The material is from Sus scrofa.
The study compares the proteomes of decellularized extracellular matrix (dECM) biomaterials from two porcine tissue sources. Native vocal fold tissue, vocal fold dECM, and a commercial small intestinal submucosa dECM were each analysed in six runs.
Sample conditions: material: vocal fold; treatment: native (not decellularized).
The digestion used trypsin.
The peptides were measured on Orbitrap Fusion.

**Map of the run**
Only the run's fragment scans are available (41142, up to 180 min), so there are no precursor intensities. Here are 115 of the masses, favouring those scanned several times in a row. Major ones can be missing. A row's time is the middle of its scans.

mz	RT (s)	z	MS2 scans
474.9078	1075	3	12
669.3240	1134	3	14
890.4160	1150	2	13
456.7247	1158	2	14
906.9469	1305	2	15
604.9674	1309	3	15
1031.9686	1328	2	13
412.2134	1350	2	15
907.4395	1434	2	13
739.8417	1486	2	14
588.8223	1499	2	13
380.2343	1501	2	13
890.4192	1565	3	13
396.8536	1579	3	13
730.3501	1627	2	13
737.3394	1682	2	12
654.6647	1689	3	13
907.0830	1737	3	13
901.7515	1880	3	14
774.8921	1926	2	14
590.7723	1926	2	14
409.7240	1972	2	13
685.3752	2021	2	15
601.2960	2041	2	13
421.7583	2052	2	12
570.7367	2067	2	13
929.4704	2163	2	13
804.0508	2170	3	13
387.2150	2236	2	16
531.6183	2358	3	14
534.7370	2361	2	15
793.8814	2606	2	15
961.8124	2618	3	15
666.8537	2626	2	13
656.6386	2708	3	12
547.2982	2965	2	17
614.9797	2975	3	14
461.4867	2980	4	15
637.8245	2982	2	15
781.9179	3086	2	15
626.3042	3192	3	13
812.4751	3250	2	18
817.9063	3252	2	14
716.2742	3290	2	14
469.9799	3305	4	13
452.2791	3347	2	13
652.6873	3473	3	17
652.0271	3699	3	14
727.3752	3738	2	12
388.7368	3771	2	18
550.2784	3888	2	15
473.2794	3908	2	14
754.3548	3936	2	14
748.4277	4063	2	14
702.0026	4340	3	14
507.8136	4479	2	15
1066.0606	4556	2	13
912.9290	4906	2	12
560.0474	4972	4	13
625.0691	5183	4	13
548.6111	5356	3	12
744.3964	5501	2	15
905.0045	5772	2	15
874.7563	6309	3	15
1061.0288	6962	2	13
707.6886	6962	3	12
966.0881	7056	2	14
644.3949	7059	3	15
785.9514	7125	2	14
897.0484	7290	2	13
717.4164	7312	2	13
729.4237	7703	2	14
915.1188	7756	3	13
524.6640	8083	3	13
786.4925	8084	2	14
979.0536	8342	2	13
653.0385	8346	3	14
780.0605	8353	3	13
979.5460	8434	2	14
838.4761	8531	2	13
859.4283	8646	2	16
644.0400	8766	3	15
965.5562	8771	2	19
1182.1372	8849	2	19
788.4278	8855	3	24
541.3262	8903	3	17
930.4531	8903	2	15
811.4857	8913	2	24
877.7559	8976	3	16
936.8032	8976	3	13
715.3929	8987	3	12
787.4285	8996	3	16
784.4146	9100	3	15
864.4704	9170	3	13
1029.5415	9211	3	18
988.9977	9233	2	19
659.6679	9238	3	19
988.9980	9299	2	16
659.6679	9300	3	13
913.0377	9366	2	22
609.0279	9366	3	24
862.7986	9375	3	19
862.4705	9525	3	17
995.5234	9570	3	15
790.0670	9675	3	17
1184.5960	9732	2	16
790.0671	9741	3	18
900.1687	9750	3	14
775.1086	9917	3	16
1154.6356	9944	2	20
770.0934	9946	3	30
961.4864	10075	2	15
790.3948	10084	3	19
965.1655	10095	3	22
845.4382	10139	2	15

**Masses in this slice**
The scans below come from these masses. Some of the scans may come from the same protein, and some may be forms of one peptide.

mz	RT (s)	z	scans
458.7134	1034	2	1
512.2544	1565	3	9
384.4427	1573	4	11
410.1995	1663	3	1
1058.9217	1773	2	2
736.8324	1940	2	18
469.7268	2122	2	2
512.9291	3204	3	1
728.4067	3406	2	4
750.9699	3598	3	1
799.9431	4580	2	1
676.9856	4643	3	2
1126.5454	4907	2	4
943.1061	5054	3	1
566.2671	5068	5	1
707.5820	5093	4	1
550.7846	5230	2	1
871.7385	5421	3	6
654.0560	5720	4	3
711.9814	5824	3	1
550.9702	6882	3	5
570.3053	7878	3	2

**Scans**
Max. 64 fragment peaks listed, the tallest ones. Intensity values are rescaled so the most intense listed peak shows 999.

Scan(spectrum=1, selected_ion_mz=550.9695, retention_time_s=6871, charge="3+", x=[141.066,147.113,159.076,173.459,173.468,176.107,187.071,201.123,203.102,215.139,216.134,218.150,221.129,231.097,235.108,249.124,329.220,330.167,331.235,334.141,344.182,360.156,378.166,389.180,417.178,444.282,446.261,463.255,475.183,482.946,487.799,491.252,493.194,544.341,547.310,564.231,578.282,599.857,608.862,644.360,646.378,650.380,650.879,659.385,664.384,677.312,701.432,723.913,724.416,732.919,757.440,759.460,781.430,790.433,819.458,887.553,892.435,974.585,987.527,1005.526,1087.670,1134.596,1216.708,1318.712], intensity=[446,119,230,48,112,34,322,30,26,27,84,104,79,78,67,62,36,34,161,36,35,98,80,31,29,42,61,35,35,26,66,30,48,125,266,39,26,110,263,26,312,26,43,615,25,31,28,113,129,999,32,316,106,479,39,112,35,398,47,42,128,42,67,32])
What each peak is: 147.113 y1 +K, 218.150 y2 +A, 331.235 y3 +L, 446.261 y4 +D, 547.310 y5 +T, 646.378 y6 +V, 759.460 y7 +I, 887.553 y8 +K, 444.282 y8++, 974.585 y9 +S, 487.799 y9++, 1087.670 y10 +I, 544.341 y10++, 1216.708 y11 +E, 608.862 y11++, 659.385 y12++ +T, 732.919 y13++ +F, 790.433 y14++ +D, 187.071 b2 +AD, 334.141 b3 +F, 564.231 b5 +TE, 677.312 b6 +I, 892.435 b8 +SK, 1005.526 b9 +I, 201.123 y2-NH3, 599.857 y11-H2O++, 650.380 y12-H2O++, 723.913 y13-H2O++, 781.430 y14-H2O++, 417.178 b4-H2O, 159.076 a2, 203.102 internal TE-CO, 216.134 internal SK, 221.129 internal FT-CO, 231.097 internal TE, 249.124 internal FT, 329.220 internal ISK, 330.167 internal EIS, 344.182 internal TEI, 360.156 internal FTE-H2O, 378.166 internal FTE, 491.252 internal FTEI, 493.194 internal DFTE, 724.416 y13-H2O++ isotope
First choice: ADFTEISKIVTDLAK
Match probability: 0.99
Source protein: Albumin (ALB, P08835)

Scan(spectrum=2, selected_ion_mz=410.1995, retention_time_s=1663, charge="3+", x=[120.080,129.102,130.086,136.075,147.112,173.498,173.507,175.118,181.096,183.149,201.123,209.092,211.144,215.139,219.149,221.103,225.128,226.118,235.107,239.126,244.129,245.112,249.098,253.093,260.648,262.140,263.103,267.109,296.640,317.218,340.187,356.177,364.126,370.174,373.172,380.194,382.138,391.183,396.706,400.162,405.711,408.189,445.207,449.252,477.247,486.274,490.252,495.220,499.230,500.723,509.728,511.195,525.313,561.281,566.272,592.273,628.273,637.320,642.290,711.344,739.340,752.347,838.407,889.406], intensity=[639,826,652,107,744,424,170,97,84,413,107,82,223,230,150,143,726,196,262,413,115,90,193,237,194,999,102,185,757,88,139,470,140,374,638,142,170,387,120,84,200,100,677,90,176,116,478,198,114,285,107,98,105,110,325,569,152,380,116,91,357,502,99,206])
What each peak is: 147.112 y1 +K, 262.140 y2 +D, 391.183 y3 +E, 490.252 y4 +V, 637.320 y5 +F, 752.347 y6 +D, 889.406 y7 +H, 445.207 y7++, 509.728 y8++ +E, 566.272 y9++ +L, 211.144 b2 +PL, 340.187 b3 +E, 477.247 b4 +H, 239.126 b4++, 592.273 b5 +D, 296.640 b5++, 739.340 b6 +F, 370.174 b6++, 838.407 b7 +V, 129.102 y1-H2O, 130.086 y1-NH3, 244.129 y2-H2O, 245.112 y2-NH3, 373.172 y3-H2O, 500.723 y8-H2O++, 183.149 a2, 449.252 a4, 711.344 a6, 235.107 internal DF-CO, 249.098 internal EH-H2O, 253.093 internal HD, 263.103 internal DF, 267.109 internal EH, 364.126 internal EHD-H2O, 380.194 internal LEH, 382.138 internal EHD, 400.162 internal HDF, 495.220 internal LEHD, 499.230 internal HDFV, 120.080 imm(F)
First choice: PLEHDFVEDK
Match probability: 0.99
Source protein: Albumin (ALB, P08835)

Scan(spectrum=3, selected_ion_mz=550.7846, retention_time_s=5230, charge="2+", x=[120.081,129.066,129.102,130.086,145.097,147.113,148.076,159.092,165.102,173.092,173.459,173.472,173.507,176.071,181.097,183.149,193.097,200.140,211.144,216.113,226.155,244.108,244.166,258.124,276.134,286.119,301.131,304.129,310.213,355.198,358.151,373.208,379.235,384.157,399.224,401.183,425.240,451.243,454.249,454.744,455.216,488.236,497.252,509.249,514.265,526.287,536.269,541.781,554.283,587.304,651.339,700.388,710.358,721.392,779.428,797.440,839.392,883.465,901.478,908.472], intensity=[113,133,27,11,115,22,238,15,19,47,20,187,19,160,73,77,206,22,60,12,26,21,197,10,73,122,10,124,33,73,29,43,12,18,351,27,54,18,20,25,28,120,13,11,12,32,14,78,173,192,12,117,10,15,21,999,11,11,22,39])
What each peak is: 147.113 y1 +K, 244.166 y2 +P, 373.208 y3 +E, 488.236 y4 +D, 587.304 y5 +V, 700.388 y6 +L, 797.440 y7 +P, 399.224 y7++, 176.071 b1 +(fo)-F, 304.129 b2 +Q, 401.183 b3 +P, 514.265 b4 +L, 129.102 y1-H2O, 130.086 y1-NH3, 226.155 y2-H2O, 355.198 y3-H2O, 779.428 y7-H2O, 908.472 y8-NH3, 454.249 y8-H2O++, 454.744 y8-NH3++, 286.119 b2-H2O, 384.157 b3-NH3, 710.358 b6-H2O, 839.392 b7-H2O, 148.076 a1, 276.134 a2, 541.781 precursor-H2O++, 183.149 internal PL-CO, 211.144 internal PL, 310.213 internal PLV, 425.240 internal PLVD, 554.283 internal PLVDE, 651.339 internal PLVDEP, 120.081 imm(F)
First choice: (fo)-FQPLVDEPK
Match probability: 0.85
Source protein: Albumin (ALB, P08835)

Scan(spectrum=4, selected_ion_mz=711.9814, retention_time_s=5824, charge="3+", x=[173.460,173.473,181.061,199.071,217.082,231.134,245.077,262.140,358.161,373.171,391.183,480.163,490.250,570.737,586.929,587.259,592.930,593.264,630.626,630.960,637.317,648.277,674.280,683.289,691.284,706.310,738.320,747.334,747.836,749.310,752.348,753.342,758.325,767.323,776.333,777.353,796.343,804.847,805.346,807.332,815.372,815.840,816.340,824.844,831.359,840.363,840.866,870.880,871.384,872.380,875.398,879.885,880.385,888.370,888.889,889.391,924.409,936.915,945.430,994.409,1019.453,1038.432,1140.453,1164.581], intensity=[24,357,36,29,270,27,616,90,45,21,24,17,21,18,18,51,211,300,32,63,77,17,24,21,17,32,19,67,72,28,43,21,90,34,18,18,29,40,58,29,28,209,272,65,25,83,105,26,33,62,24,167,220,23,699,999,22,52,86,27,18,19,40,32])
Compared with scan 2, the neutral mass is about 905.35 Da heavier. Shared peaks include scan 2's y2, y3, y4, y5 and y6. Moved by the same mass, divided by the ion's charge: that scan's b5++ to 749.310 (b13++ here).
What each peak is: 262.140 y2 +DK, 391.183 y3 +E, 490.250 y4 +V, 637.317 y5 +F, 752.348 y6 +D, 747.334 y12++, 804.847 y13++ +D, 840.363 y14++ +A, 888.889 y15++ +P, 592.930 y15+++, 945.430 y16++ +L, 630.626 y16+++, 245.077 b2 +DE, 358.161 b3 +L, 749.310 b13++, 872.380 b15++ +FV, 994.409 b17++ +ED, 373.171 y3-H2O, 871.384 y7-H2O, 738.320 y12-H2O++, 796.343 y13-NH3++, 831.359 y14-H2O++, 879.885 y15-H2O++, 880.385 y15-NH3++, 683.289 b12-NH3++, 217.082 a2, 706.310 precursor-NH3+++, 593.264 y15+++ isotope, 630.960 y16+++ isotope, 747.836 y12++ isotope, 805.346 y13++ isotope, 840.866 y14++ isotope, 889.391 y15++ isotope
First choice: DELPADLNPLEHDFVEDK plus a calcium ion in place of two protons (+37.947 Da), site not determined
Match probability: 0.90
Source protein: Albumin (ALB, P08835)

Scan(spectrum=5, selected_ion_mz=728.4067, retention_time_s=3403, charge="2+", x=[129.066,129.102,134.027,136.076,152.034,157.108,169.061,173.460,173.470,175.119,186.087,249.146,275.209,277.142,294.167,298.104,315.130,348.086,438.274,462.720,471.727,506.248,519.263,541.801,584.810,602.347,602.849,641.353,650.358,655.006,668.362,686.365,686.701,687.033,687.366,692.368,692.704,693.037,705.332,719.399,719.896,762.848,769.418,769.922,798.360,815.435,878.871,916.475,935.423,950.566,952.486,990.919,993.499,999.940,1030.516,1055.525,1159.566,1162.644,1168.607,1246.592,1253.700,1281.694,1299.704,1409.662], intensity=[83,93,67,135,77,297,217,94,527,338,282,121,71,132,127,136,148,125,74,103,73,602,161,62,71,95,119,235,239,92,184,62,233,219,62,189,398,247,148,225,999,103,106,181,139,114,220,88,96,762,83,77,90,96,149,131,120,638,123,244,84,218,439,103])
What each peak is: 175.119 y1 +R, 950.566 y8, 1162.644 y10 +PD, 1299.704 y11 +H, 650.358 y11++, 294.167 b2 +RH, 506.248 b4 +PD, 471.727 b8++, 1055.525 b9 +L, 1168.607 b10 +L, 584.810 b10++, 1281.694 b11 +L, 641.353 b11++, 157.108 y1-H2O, 277.142 b2-NH3, 462.720 b8-H2O++, 519.263 b9-H2O++, 1253.700 a11, 719.399 precursor-H2O++, 719.896 precursor-NH3++, 136.076 imm(Y)
First choice: RHPDYSVSLLLR
Match probability: 0.99
Source protein: Albumin (ALB, P08835)

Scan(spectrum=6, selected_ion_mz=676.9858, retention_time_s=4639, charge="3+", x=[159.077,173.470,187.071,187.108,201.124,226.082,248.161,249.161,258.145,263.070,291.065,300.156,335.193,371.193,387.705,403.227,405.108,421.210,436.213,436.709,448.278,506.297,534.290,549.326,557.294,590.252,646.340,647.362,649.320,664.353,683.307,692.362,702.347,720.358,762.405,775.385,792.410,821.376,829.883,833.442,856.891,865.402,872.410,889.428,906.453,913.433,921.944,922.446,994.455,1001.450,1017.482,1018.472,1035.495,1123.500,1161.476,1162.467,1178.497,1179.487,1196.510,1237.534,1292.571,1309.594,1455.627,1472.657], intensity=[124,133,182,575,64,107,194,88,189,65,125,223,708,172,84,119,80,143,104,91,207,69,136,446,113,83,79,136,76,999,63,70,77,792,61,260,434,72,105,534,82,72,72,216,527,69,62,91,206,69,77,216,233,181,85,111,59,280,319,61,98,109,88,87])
What each peak is: 248.161 y2 +TK, 335.193 y3 +S, 448.278 y4 +I, 549.326 y5 +T, 664.353 y6 +D, 792.410 y7 +Q, 906.453 y8 +N, 1035.495 y9 +E, 1196.510 y10 +C(cm), 1309.594 y11 +I, 1472.657 y12 +Y, 829.883 y13++ +K(cm), 865.402 y14++ +A, 921.944 y15++ +L, 187.071 b2 +AD, 300.156 b3 +L, 371.193 b4 +A, 557.294 b5 +K(cm), 720.358 b6 +Y, 833.442 b7 +I, 994.455 b8 +C(cm), 1123.500 b9 +E, 1237.534 b10 +N, 683.307 b11++ +Q, 646.340 y6-H2O, 775.385 y7-NH3, 387.705 y7-H2O++, 889.428 y8-NH3, 1017.482 y9-H2O, 1018.472 y9-NH3, 1178.497 y10-H2O, 1179.487 y10-NH3, 1292.571 y11-NH3, 1455.627 y12-NH3, 821.376 y13-NH3++, 856.891 y14-NH3++, 913.433 y15-NH3++, 702.347 b6-H2O, 159.077 a2, 692.362 a6, 201.124 internal IS, 258.145 internal AK(cm), 263.070 internal C(cm)E-CO, 291.065 internal C(cm)E, 405.108 internal C(cm)EN, 421.210 internal AK(cm)Y, 534.290 internal LAK(cm)Y, 922.446 y15++ isotope
First choice: ADLAK(cm)YIC(cm)ENQDTISTK
Match probability: 0.75
Source protein: Albumin (ALB, P08835), if the peptide is right

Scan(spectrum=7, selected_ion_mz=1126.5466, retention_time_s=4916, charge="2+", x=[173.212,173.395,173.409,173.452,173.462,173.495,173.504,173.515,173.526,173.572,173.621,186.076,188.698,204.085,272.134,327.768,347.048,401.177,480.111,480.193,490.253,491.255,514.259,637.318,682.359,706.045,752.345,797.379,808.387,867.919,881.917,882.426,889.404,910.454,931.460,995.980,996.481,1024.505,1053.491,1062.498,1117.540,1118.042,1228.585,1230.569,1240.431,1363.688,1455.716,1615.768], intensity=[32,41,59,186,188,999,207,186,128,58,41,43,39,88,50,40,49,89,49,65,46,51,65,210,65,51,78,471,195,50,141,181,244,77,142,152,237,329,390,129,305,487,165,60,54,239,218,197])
Against scan 2, this peptide measures about 1023.50 Da heavier. Recurring here: that scan's y4, y5, y6 and y7. Shifted by that mass, divided by the ion's charge: scan 2's b3 to 1363.688 (b12 here), b5 to 1615.768 (b14 here), b5++ to 808.387 (b14++ here), b6++ to 881.917 (b15++ here).
What each peak is: 490.253 y4, 637.318 y5 +F, 752.345 y6 +D, 889.404 y7 +H, 1228.585 y10 +PLE, 1455.716 y12 +LN, 272.134 b2 +RD, 401.177 b3 +E, 514.259 b4 +L, 682.359 b6 +PA, 797.379 b7 +D, 910.454 b8 +L, 1024.505 b9 +N, 1363.688 b12 +PLE, 1615.768 b14 +HD, 808.387 b14++, 881.917 b15++ +F, 931.460 b16++ +V, 995.980 b17++ +E, 1053.491 b18++ +D, 1117.540 precursor-H2O++, 1118.042 precursor-NH3++, 882.426 b15++ isotope, 996.481 b17++ isotope
First choice: RDELPADLNPLEHDFVEDK
Match probability: 0.99
Source protein: Albumin (ALB, P08835)

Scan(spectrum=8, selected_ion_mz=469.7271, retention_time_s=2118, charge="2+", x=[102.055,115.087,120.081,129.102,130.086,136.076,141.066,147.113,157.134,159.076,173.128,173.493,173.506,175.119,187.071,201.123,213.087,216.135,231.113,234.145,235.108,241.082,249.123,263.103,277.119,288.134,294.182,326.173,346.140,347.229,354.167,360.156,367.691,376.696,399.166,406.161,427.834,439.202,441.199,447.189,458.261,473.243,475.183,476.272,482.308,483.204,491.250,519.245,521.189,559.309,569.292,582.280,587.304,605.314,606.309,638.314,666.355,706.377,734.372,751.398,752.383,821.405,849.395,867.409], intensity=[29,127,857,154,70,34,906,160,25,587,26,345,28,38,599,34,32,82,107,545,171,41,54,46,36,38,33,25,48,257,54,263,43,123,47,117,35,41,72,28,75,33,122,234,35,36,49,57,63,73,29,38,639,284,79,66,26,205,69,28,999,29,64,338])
Against scan 1, this peptide measures about 712.45 Da lighter. The peaks in common include scan 1's b2 and y1. Moved by the same mass, divided by the ion's charge: scan 1's y13++ to 376.696 (y6++ here).
What each peak is: 147.113 y1 +K, 234.145 y2 +S, 347.229 y3 +I, 476.272 y4 +E, 605.314 y5 +T(fo), 752.383 y6 +F, 376.696 y6++, 867.409 y7 +D, 187.071 b2 +AD, 129.102 y1-H2O, 130.086 y1-NH3, 216.135 y2-H2O, 458.261 y4-H2O, 587.304 y5-H2O, 734.372 y6-H2O, 367.691 y6-H2O++, 849.395 y7-H2O, 159.076 a2, 173.128 internal IS-CO, 201.123 internal IS, 235.108 internal DF-CO, 249.123 internal FT(fo)-CO, 263.103 internal DF, 277.119 internal FT(fo), 406.161 internal FT(fo)E, 519.245 internal FT(fo)EI, 521.189 internal DFT(fo)E, 102.055 imm(E), 120.081 imm(F)
First choice: ADFT(fo)EISK
Match probability: 0.90
Source protein: Albumin (ALB, P08835)

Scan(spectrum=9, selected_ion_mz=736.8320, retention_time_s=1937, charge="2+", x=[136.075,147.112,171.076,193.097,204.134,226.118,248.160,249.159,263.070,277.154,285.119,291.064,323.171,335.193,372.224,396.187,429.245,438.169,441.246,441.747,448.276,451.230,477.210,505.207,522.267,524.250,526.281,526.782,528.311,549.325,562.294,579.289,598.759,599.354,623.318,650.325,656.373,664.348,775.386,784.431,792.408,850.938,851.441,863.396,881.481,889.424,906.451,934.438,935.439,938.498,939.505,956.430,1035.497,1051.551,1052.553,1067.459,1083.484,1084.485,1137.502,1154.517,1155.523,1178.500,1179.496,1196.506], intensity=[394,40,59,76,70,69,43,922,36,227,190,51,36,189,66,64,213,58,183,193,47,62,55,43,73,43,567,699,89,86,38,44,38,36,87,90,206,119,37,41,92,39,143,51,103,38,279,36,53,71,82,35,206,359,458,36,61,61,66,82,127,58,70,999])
What each peak is: 147.112 y1 +K, 248.160 y2 +T, 335.193 y3 +S, 448.276 y4 +I, 549.325 y5 +T, 664.348 y6 +D, 792.408 y7 +Q, 906.451 y8 +N, 1035.497 y9 +E, 1196.506 y10 +C(cm), 598.759 y10++, 277.154 b2 +YI, 438.169 b3 +C(cm), 775.386 y7-NH3, 889.424 y8-NH3, 1178.500 y10-H2O, 249.159 a2, 263.070 internal C(cm)E-CO, 291.064 internal C(cm)E, 136.075 imm(Y), 1179.496 y10-H2O isotope
First choice: YIC(cm)ENQDTISTK
Match probability: 0.99
Source protein: Albumin (ALB, P08835)

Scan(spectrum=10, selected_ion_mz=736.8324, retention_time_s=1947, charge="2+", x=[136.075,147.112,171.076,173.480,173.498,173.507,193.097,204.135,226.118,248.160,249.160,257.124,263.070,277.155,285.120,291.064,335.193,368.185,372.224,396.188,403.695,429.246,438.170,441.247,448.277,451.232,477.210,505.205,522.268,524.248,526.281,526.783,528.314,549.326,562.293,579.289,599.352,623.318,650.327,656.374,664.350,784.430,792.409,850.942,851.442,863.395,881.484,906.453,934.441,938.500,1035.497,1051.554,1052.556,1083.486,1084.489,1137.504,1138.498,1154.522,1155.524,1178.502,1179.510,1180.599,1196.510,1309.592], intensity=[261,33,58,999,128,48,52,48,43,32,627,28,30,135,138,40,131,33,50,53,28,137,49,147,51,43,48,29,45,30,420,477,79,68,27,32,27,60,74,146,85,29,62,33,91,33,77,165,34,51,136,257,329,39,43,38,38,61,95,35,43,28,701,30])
The same precursor as scan 9 and at about the same time. Recurring here: scan 9's y3, y4, y5, y6, y7, y8, y9 and y10.
What each peak is: 147.112 y1 +K, 248.160 y2 +T, 335.193 y3 +S, 448.277 y4 +I, 549.326 y5 +T, 664.350 y6 +D, 792.409 y7 +Q, 906.453 y8 +N, 1035.497 y9 +E, 1196.510 y10 +C(cm), 1309.592 y11 +I, 277.155 b2 +YI, 438.170 b3 +C(cm), 1178.502 y10-H2O, 249.160 a2, 136.075 imm(Y), 1179.510 y10-H2O isotope
First choice: YIC(cm)ENQDTISTK
Match probability: 0.99
Source protein: Albumin (ALB, P08835)

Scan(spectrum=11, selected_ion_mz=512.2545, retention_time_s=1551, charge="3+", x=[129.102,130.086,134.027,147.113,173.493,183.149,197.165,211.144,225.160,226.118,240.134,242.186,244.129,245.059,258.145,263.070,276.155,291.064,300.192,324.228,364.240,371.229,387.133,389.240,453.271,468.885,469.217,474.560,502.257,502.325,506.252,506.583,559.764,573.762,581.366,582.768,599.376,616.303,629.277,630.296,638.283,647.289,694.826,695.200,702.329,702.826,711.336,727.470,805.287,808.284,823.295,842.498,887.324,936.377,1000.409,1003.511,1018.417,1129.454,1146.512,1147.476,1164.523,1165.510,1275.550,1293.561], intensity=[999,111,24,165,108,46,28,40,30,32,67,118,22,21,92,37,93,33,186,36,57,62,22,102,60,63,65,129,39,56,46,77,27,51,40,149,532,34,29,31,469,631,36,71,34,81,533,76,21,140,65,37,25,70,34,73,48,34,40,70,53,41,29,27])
What each peak is: 147.113 y1 +K, 276.155 y2 +E, 389.240 y3 +L, 502.325 y4 +L, 599.376 y5 +P, 300.192 y5++, 727.470 y6 +K, 364.240 y6++, 842.498 y7 +D, 1003.511 y8 +C(cm), 502.257 y8++, 1164.523 y9 +C(cm), 582.768 y9++, 1293.561 y10 +E, 647.289 y10++, 711.336 y11++ +K, 474.560 y11+++, 242.186 b2 +LK, 371.229 b3 +E, 808.284 b6 +C(cm)C(cm)D, 936.377 b7 +K, 1146.512 b9 +PL, 573.762 b9++, 694.826 b11++ +LE, 129.102 y1-H2O, 130.086 y1-NH3, 258.145 y2-H2O, 581.366 y5-H2O, 1275.550 y10-H2O, 638.283 y10-H2O++, 702.329 y11-H2O++, 702.826 y11-NH3++, 225.160 b2-NH3, 506.252 precursor-H2O+++, 506.583 precursor-NH3+++, 183.149 internal PL-CO, 211.144 internal PL, 244.129 internal DK, 263.070 internal EC(cm)-CO, 291.064 internal EC(cm), 324.228 internal PLL, 453.271 internal PLLE
First choice: LKEC(cm)C(cm)DKPLLEK
Match probability: 0.99
Source protein: Albumin (ALB, P08835)

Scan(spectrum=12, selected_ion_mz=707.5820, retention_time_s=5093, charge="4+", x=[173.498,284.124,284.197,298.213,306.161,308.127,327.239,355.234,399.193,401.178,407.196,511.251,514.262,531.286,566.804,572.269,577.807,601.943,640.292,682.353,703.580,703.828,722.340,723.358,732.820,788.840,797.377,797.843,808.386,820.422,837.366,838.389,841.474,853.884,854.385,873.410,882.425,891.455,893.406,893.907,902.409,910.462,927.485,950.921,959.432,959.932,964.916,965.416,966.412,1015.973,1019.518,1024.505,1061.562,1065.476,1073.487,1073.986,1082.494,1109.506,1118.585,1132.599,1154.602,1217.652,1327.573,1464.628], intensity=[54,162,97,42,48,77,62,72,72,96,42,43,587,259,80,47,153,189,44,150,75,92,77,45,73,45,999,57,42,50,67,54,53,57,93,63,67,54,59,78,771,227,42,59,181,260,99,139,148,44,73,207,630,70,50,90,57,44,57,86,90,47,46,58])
Compared with scan 7, the neutral mass is about 575.22 Da heavier. Recurring here: scan 7's b3, b4, b6, b7, b8, b9 and b14++. Shifted by that mass: scan 7's y4 to 1065.476 (y8 here), y6 to 1327.573 (y10 here), y7 to 1464.628 (y11 here).
What each peak is: 308.127 y2 +C(cm)K, 407.196 y3 +V, 722.340 y5 +K(cm)E, 837.366 y6 +D, 966.412 y7 +E, 1065.476 y8 +V, 1327.573 y10 +DF, 1464.628 y11 +H, 732.820 y11++, 853.884 y13++ +LE, 902.409 y14++ +P, 601.943 y14+++, 959.432 y15++ +N, 1015.973 y16++ +L, 1073.487 y17++ +D, 401.178 b3 +RDE, 514.262 b4 +L, 306.161 b5++ +P, 682.353 b6 +A, 797.377 b7 +D, 399.193 b7++, 910.462 b8 +L, 1024.505 b9 +N, 808.386 b14++, 893.406 y14-H2O++, 950.921 y15-NH3++, 873.410 b15-NH3++, 284.124 internal PAD, 511.251 internal PADLN, 854.385 y13++ isotope, 893.907 y14-H2O++ isotope, 959.932 y15++ isotope, 1073.986 y17++ isotope
First choice: RDELPADLNPLEHDFVEDK(cm)EVC(cm)K
Match probability: 0.70
Source protein: Albumin (ALB, P08835), if the peptide is right

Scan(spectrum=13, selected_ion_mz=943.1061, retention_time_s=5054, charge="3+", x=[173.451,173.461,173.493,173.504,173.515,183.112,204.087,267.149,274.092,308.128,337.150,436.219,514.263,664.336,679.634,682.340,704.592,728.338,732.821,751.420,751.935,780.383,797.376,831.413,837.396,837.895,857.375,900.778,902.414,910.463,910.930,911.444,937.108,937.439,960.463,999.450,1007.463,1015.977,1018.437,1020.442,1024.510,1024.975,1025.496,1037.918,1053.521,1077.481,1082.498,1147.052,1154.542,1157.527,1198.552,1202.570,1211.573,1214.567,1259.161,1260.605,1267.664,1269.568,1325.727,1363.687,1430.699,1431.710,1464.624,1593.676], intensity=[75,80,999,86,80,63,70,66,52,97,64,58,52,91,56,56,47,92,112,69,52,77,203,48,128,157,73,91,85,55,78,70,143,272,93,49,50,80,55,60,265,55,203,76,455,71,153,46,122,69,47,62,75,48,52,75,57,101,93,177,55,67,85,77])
What each peak is: none
First choice: no confident match

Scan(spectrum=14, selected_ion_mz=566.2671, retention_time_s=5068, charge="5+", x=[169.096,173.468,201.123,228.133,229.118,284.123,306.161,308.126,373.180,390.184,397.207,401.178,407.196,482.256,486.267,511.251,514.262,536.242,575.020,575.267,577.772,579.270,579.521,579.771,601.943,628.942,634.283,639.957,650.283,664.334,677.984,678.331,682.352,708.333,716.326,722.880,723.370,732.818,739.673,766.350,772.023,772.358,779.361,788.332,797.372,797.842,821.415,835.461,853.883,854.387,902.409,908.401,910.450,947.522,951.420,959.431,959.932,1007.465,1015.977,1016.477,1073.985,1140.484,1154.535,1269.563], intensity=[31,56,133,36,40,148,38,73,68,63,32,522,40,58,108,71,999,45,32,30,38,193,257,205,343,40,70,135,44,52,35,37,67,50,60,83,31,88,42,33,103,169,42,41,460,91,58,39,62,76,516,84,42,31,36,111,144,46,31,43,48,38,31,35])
What each peak is: none
First choice: unidentified

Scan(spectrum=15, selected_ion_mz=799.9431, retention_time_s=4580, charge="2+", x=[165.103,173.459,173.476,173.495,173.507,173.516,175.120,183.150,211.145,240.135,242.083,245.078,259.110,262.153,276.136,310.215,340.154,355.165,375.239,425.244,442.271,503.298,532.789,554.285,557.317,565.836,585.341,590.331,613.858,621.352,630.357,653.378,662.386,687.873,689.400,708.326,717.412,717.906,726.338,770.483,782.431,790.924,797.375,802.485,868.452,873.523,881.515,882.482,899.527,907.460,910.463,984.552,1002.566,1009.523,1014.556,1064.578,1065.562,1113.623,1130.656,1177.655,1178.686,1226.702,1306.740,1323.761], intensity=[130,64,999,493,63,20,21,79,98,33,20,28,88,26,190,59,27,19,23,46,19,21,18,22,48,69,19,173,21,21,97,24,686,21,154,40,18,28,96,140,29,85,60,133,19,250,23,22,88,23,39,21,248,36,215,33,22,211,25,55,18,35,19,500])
What each peak is: 770.483 y6, 899.527 y7 +E, 1014.556 y8 +D, 1113.623 y9 +V, 557.317 y9++, 1226.702 y10 +L, 613.858 y10++, 1323.761 y11 +P, 662.386 y11++, 276.136 b2 +FQ, 585.341 b5 +PLV, 881.515 y7-H2O, 1306.740 y11-NH3, 653.378 y11-H2O++, 717.412 y12-H2O++, 717.906 y12-NH3++, 259.110 b2-NH3, 310.215 internal PLV, 425.244 internal PLVD, 554.285 internal PLVDE
First choice: FQPLVDEPK(cm)NLIK
Match probability: 0.65
Source protein: Albumin (ALB, P08835), if the peptide is right

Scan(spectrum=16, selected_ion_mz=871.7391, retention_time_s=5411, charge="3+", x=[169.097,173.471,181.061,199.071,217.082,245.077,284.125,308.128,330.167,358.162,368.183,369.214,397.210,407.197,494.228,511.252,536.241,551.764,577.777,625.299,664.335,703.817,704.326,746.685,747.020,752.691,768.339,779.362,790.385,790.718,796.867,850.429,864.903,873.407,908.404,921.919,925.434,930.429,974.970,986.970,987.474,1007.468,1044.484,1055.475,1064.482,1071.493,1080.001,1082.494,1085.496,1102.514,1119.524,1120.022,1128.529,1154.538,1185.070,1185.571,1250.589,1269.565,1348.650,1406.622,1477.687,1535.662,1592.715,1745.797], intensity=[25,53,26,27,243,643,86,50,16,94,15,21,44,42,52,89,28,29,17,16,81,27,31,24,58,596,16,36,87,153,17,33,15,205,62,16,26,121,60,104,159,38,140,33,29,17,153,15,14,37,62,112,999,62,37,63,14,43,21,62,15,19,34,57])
Against scan 4, the neutral mass is about 479.27 Da heavier. Shared peaks include scan 4's b2 and b3. Moved by the same mass, divided by the ion's charge: scan 4's y12++ to 986.970 (y16++ here), y13++ to 1044.484 (y17++ here), y14++ to 1080.001 (y18++ here), y15++ to 1128.529 (y19++ here), y15+++ to 752.691 (y19+++ here).
What each peak is: 308.128 y2 +C(cm)K, 407.197 y3 +V, 536.241 y4 +E, 664.335 y5 +K, 779.362 y6 +D, 908.404 y7 +E, 1007.468 y8 +V, 1154.538 y9 +F, 577.777 y9++, 1269.565 y10 +D, 1406.622 y11 +H, 703.817 y11++, 1535.662 y12 +E, 768.339 y12++, 1745.797 y14 +PL, 873.407 y14++, 930.429 y15++ +N, 986.970 y16++ +L, 1044.484 y17++ +D, 1080.001 y18++ +A, 1128.529 y19++ +P, 752.691 y19+++, 1185.070 y20++ +L, 790.385 y20+++, 245.077 b2 +DE, 358.162 b3 +L, 921.919 y15-NH3++, 1071.493 y18-NH3++, 1119.524 y19-H2O++, 1120.022 y19-NH3++, 217.082 a2, 330.167 a3, 169.097 internal PA, 284.125 internal PAD, 397.210 internal LPAD, 511.252 internal PADLN, 790.718 y20+++ isotope, 987.474 y16++ isotope, 1185.571 y20++ isotope
First choice: DELPADLNPLEHDFVEDKEVC(cm)K
Match probability: 0.99
Source protein: Albumin (ALB, P08835)

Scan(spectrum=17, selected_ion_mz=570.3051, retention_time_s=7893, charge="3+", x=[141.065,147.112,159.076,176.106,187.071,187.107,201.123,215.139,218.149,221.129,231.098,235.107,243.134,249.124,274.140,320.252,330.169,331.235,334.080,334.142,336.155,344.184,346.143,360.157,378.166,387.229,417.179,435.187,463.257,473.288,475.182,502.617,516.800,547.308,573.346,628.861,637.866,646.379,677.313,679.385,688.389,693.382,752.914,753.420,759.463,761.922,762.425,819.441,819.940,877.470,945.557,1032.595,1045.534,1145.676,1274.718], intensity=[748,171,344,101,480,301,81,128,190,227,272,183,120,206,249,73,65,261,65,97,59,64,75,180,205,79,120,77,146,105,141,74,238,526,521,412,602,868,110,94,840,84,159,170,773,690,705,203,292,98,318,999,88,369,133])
Relative to scan 1, this peptide measures about 58.01 Da heavier. Recurring here: scan 1's b3, b6, y1, y2, y3, y5, y6 and y7. Shifted by that mass, divided by the ion's charge: that scan's y8 to 945.557, y8++ to 473.288, y9 to 1032.595, y9++ to 516.800, y10 to 1145.676.
What each peak is: 147.112 y1 +K, 218.149 y2 +A, 331.235 y3 +L, 547.308 y5 +TD, 646.379 y6 +V, 759.463 y7 +I, 945.557 y8 +K(cm), 473.288 y8++, 1032.595 y9 +S, 516.800 y9++, 1145.676 y10 +I, 573.346 y10++, 1274.718 y11 +E, 637.866 y11++, 688.389 y12++ +T, 761.922 y13++ +F, 819.441 y14++ +D, 187.071 b2 +AD, 334.142 b3 +F, 435.187 b4 +T, 677.313 b6 +EI, 201.123 y2-NH3, 628.861 y11-H2O++, 679.385 y12-H2O++, 752.914 y13-H2O++, 753.420 y13-NH3++, 417.179 b4-H2O, 1045.534 b9-H2O, 159.076 a2, 215.139 internal EI-CO, 221.129 internal FT-CO, 231.098 internal TE, 243.134 internal EI, 249.124 internal FT, 274.140 internal SK(cm), 330.169 internal EIS, 344.184 internal TEI, 360.157 internal FTE-H2O, 378.166 internal FTE, 762.425 y13++ isotope, 819.940 y14++ isotope
First choice: ADFTEISK(cm)IVTDLAK
Match probability: 0.75
Source protein: Albumin (ALB, P08835), if the peptide is right

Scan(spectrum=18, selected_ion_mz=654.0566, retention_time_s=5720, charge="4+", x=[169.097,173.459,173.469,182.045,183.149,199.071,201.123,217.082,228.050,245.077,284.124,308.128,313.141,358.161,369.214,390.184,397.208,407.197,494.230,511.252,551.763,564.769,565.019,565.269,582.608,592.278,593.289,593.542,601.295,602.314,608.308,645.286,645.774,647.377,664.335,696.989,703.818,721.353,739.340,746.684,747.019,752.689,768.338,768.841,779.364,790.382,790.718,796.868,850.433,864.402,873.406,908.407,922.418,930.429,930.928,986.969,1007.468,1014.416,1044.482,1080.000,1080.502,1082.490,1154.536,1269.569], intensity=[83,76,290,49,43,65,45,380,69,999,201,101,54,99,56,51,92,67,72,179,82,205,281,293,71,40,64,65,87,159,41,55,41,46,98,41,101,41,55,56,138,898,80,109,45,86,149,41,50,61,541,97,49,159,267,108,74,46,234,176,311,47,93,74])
The same neutral mass as scan 16, at another charge, but 5 min later. The peaks in common include that scan's y12++, y14++, y15++, y16++, y17++, y18++, y19+++ and y20+++.
What each peak is: 308.128 y2 +C(cm)K, 407.197 y3 +V, 664.335 y5 +KE, 779.364 y6 +D, 390.184 y6++, 908.407 y7 +E, 1007.468 y8 +V, 1154.536 y9 +F, 1269.569 y10 +D, 703.818 y11++ +H, 768.338 y12++ +E, 873.406 y14++ +PL, 582.608 y14+++, 930.429 y15++ +N, 986.969 y16++ +L, 1044.482 y17++ +D, 1080.000 y18++ +A, 752.689 y19+++ +P, 564.769 y19++++, 790.382 y20+++ +L, 245.077 b2 +DE, 358.161 b3 +L, 864.402 y14-H2O++, 217.082 a2, 169.097 internal PA, 284.124 internal PAD, 397.208 internal LPAD, 511.252 internal PADLN, 608.308 internal PADLNP, 739.340 internal PLEHDF, 565.019 y19++++ isotope, 565.269 y19++++ 2nd isotope, 768.841 y12++ isotope, 790.718 y20+++ isotope, 930.928 y15++ isotope, 1080.502 y18++ isotope
First choice: DELPADLNPLEHDFVEDKEVC(cm)K
Match probability: 0.99
Source protein: Albumin (ALB, P08835)

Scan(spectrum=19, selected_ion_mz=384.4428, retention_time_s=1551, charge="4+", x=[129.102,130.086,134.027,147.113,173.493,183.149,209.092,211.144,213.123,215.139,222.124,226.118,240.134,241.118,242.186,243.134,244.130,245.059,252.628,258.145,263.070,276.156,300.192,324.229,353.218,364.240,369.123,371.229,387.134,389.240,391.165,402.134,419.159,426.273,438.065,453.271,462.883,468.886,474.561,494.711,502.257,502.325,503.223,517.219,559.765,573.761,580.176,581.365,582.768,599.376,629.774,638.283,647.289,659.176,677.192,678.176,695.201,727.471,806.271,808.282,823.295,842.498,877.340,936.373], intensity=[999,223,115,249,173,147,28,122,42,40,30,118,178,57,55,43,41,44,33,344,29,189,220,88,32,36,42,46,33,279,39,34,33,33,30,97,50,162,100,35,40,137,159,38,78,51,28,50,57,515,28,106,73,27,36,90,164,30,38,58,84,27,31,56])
Same neutral mass as scan 11, in a different charge state and at about the same time. The peaks in common include scan 11's y5++, y6, y6++, y7, y8++, y9++, y10++ and y11+++.
What each peak is: 147.113 y1 +K, 276.156 y2 +E, 389.240 y3 +L, 502.325 y4 +L, 599.376 y5 +P, 300.192 y5++, 727.471 y6 +K, 364.240 y6++, 842.498 y7 +D, 502.257 y8++ +C(cm), 582.768 y9++ +C(cm), 647.289 y10++ +E, 474.561 y11+++ +K, 242.186 b2 +LK, 371.229 b3 +E, 808.282 b6 +C(cm)C(cm)D, 936.373 b7 +K, 517.219 b8++ +P, 573.761 b9++ +L, 129.102 y1-H2O, 130.086 y1-NH3, 258.145 y2-H2O, 581.365 y5-H2O, 638.283 y10-H2O++, 353.218 b3-H2O, 183.149 internal PL-CO, 211.144 internal PL, 215.139 internal LE-CO, 243.134 internal LE, 244.130 internal DK, 324.229 internal PLL, 419.159 internal KEC(cm), 438.065 internal C(cm)C(cm)D, 453.271 internal PLLE, 580.176 internal KEC(cm)C(cm)
First choice: LKEC(cm)C(cm)DKPLLEK
Match probability: 0.99
Source protein: Albumin (ALB, P08835)

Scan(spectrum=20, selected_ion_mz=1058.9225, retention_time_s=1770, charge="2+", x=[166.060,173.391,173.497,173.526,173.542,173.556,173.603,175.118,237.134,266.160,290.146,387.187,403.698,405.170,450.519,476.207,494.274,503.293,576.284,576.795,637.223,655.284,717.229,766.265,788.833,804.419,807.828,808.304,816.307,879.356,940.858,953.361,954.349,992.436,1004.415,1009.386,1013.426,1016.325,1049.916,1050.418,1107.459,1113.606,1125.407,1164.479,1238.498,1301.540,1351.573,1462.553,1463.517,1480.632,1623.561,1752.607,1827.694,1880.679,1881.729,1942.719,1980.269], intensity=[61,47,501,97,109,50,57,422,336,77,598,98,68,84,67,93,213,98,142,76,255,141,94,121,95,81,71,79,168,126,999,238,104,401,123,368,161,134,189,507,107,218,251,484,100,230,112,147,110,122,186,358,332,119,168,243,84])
What each peak is: 175.118 y1 +R, 290.146 y2 +D, 405.170 y3 +D, 476.207 y4 +A, 637.223 y5 +C(cm), 766.265 y6 +E, 879.356 y7 +L, 992.436 y8 +L, 1107.459 y9 +D, 1164.479 y10 +G, 1301.540 y11 +H, 1462.553 y12 +C(cm), 1623.561 y13 +C(cm), 1752.607 y14 +E, 940.858 y15++ +K, 1009.386 y16++ +H, 237.134 b2 +VH, 494.274 b4 +KE, 655.284 b5 +C(cm), 816.307 b6 +C(cm), 953.361 b7 +H, 1125.407 b9 +GD, 1238.498 b10 +L, 1351.573 b11 +L, 1480.632 b12 +E, 1827.694 b15 +C(cm)AD, 1942.719 b16 +D, 1049.916 precursor-H2O++, 1050.418 precursor-NH3++, 266.160 internal HK
First choice: VHKEC(cm)C(cm)HGDLLEC(cm)ADDR
Match probability: 0.99
Source protein: Albumin (ALB, P08835)

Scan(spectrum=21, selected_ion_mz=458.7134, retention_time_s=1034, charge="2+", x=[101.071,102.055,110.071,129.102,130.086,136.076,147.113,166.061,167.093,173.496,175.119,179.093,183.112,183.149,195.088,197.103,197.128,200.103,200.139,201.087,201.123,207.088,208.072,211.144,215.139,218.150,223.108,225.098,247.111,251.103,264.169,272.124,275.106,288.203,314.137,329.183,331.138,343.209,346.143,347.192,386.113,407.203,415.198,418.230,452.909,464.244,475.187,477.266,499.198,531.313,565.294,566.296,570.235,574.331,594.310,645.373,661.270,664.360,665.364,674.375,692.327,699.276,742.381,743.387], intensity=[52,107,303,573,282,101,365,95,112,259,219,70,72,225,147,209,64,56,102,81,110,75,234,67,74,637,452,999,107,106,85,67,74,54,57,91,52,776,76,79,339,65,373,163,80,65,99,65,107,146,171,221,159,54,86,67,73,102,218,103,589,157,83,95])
What each peak is: 147.113 y1 +K, 218.150 y2 +A, 347.192 y3 +E, 418.230 y4 +A, 531.313 y5 +I, 692.327 y6 +C(cm), 415.198 y7++ +H, 225.098 b2 +SH, 386.113 b3 +C(cm), 499.198 b4 +I, 570.235 b5 +A, 699.276 b6 +E, 129.102 y1-H2O, 130.086 y1-NH3, 200.139 y2-H2O, 201.123 y2-NH3, 329.183 y3-H2O, 207.088 b2-H2O, 197.103 a2, 201.087 internal AE, 247.111 internal C(cm)I-CO, 272.124 internal AEA, 275.106 internal C(cm)I, 346.143 internal C(cm)IA, 475.187 internal C(cm)IAE, 102.055 imm(E), 110.071 imm(H)
First choice: SHC(cm)IAEAK
Match probability: 0.99
Source protein: Albumin (ALB, P08835)

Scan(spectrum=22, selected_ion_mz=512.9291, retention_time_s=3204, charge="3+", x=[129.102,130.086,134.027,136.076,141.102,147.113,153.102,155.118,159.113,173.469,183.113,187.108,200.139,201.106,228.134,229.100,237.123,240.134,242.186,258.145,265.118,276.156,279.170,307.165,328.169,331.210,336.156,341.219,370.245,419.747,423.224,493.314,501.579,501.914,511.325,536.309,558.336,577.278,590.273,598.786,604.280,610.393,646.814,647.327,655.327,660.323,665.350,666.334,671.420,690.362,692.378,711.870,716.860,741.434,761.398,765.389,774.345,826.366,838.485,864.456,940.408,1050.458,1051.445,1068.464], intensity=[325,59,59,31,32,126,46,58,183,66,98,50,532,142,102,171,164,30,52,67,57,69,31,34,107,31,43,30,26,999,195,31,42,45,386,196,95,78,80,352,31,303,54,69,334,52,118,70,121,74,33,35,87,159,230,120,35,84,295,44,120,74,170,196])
What each peak is: 147.113 y1 +K, 276.156 y2 +E, 423.224 y3 +F, 536.309 y4 +L, 665.350 y5 +E, 826.366 y6 +C(cm), 940.408 y7 +N, 1068.464 y8 +Q, 598.786 y9++ +K, 655.327 y10++ +I, 711.870 y11++ +L, 228.134 b2 +NL, 341.219 b3 +I, 129.102 y1-H2O, 130.086 y1-NH3, 258.145 y2-H2O, 1050.458 y8-H2O, 1051.445 y8-NH3, 590.273 y9-NH3++, 646.814 y10-NH3++, 200.139 a2, 370.245 internal IKQ
First choice: NLIKQNC(cm)ELFEK
Match probability: 0.99
Source protein: Albumin (ALB, P08835)
Another precursor seems to contribute: SVPMVPPGIK, charge 2, m/z 512.80; its peaks: 187.108 b2, 511.325 y5, 610.393 y6, 741.434 y7, 838.485 y8

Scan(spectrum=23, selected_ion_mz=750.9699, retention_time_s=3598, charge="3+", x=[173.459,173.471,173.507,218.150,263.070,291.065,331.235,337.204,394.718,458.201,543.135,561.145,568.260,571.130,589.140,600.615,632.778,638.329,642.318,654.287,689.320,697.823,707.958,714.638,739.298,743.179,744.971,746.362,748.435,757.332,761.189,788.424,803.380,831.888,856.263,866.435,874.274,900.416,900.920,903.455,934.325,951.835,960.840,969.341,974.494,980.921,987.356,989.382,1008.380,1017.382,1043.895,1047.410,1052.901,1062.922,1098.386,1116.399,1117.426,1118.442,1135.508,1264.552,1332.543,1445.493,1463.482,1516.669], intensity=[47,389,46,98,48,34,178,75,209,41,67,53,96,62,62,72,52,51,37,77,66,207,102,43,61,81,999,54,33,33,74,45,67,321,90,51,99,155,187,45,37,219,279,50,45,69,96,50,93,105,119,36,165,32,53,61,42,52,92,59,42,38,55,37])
What each peak is: 218.150 y2 +AK, 331.235 y3 +L, 337.204 y6++ +RAD, 788.424 y7 +D, 394.718 y7++, 903.455 y8 +D, 974.494 y9 +A, 1135.508 y10 +C(cm), 568.260 y10++, 1264.552 y11 +E, 632.778 y11++, 689.320 y12++ +L, 803.380 y14++ +DL, 831.888 y15++ +G, 900.416 y16++ +H, 600.615 y16+++, 980.921 y17++ +C(cm), 654.287 y17+++, 707.958 y18+++ +C(cm), 291.065 b2 +EC(cm), 589.140 b4 +C(cm)H, 761.189 b6 +GD, 874.274 b7 +L, 987.356 b8 +L, 1116.399 b9 +E, 1463.482 b12 +C(cm)AD, 960.840 b16++, 1017.382 b17++ +L, 1052.901 b18++ +A, 571.130 b4-H2O, 743.179 b6-H2O, 856.263 b7-H2O, 969.341 b8-H2O, 1098.386 b9-H2O, 951.835 b16-H2O++, 1008.380 b17-H2O++, 1043.895 b18-H2O++, 263.070 a2, 561.145 a4, 744.971 precursor-H2O+++, 458.201 internal ADDR, 900.920 y16++ isotope
First choice: EC(cm)C(cm)HGDLLEC(cm)ADDRADLAK
Match probability: 0.99
Source protein: Albumin (ALB, P08835)

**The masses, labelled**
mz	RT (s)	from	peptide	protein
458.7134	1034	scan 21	SHC(cm)IAEAK	ALB
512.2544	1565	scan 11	LKEC(cm)C(cm)DKPLLEK	ALB
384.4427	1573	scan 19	LKEC(cm)C(cm)DKPLLEK	ALB
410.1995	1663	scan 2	PLEHDFVEDK	ALB
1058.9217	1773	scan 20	VHKEC(cm)C(cm)HGDLLEC(cm)ADDR	ALB
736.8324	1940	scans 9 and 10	YIC(cm)ENQDTISTK	ALB
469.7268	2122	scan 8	ADFT(fo)EISK	ALB
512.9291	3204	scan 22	NLIKQNC(cm)ELFEK	ALB
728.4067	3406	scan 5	RHPDYSVSLLLR	ALB
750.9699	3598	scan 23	EC(cm)C(cm)HGDLLEC(cm)ADDRADLAK	ALB
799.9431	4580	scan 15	FQPLVDEPK(cm)NLIK (uncertain)	ALB, if the peptide is right
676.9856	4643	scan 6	ADLAK(cm)YIC(cm)ENQDTISTK (uncertain)	ALB, if the peptide is right
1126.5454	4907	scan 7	RDELPADLNPLEHDFVEDK	ALB
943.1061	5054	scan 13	unlabelled	-
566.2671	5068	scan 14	unlabelled	-
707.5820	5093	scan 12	RDELPADLNPLEHDFVEDK(cm)EVC(cm)K (uncertain)	ALB, if the peptide is right
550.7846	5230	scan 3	(fo)-FQPLVDEPK	ALB
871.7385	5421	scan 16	DELPADLNPLEHDFVEDKEVC(cm)K	ALB
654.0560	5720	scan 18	DELPADLNPLEHDFVEDKEVC(cm)K	ALB
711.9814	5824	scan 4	DELPADLNPLEHDFVEDK with a calcium ion in place of two protons (+37.947 Da); the site is not settled	ALB
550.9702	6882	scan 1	ADFTEISKIVTDLAK	ALB
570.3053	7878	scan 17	ADFTEISK(cm)IVTDLAK (uncertain)	ALB, if the peptide is right

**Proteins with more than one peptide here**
- Scans 1, 2, 3, 4, 5, 7, 8, 9, 10, 11, 16, 18, 19, 20, 21, 22 and 23: 14 peptides of Albumin (ALB, P08835). These scans cover residues 249-340, 360-371 and 400-420 of its 607 residues. Scans 6, 12, 15 and 17 may belong here too.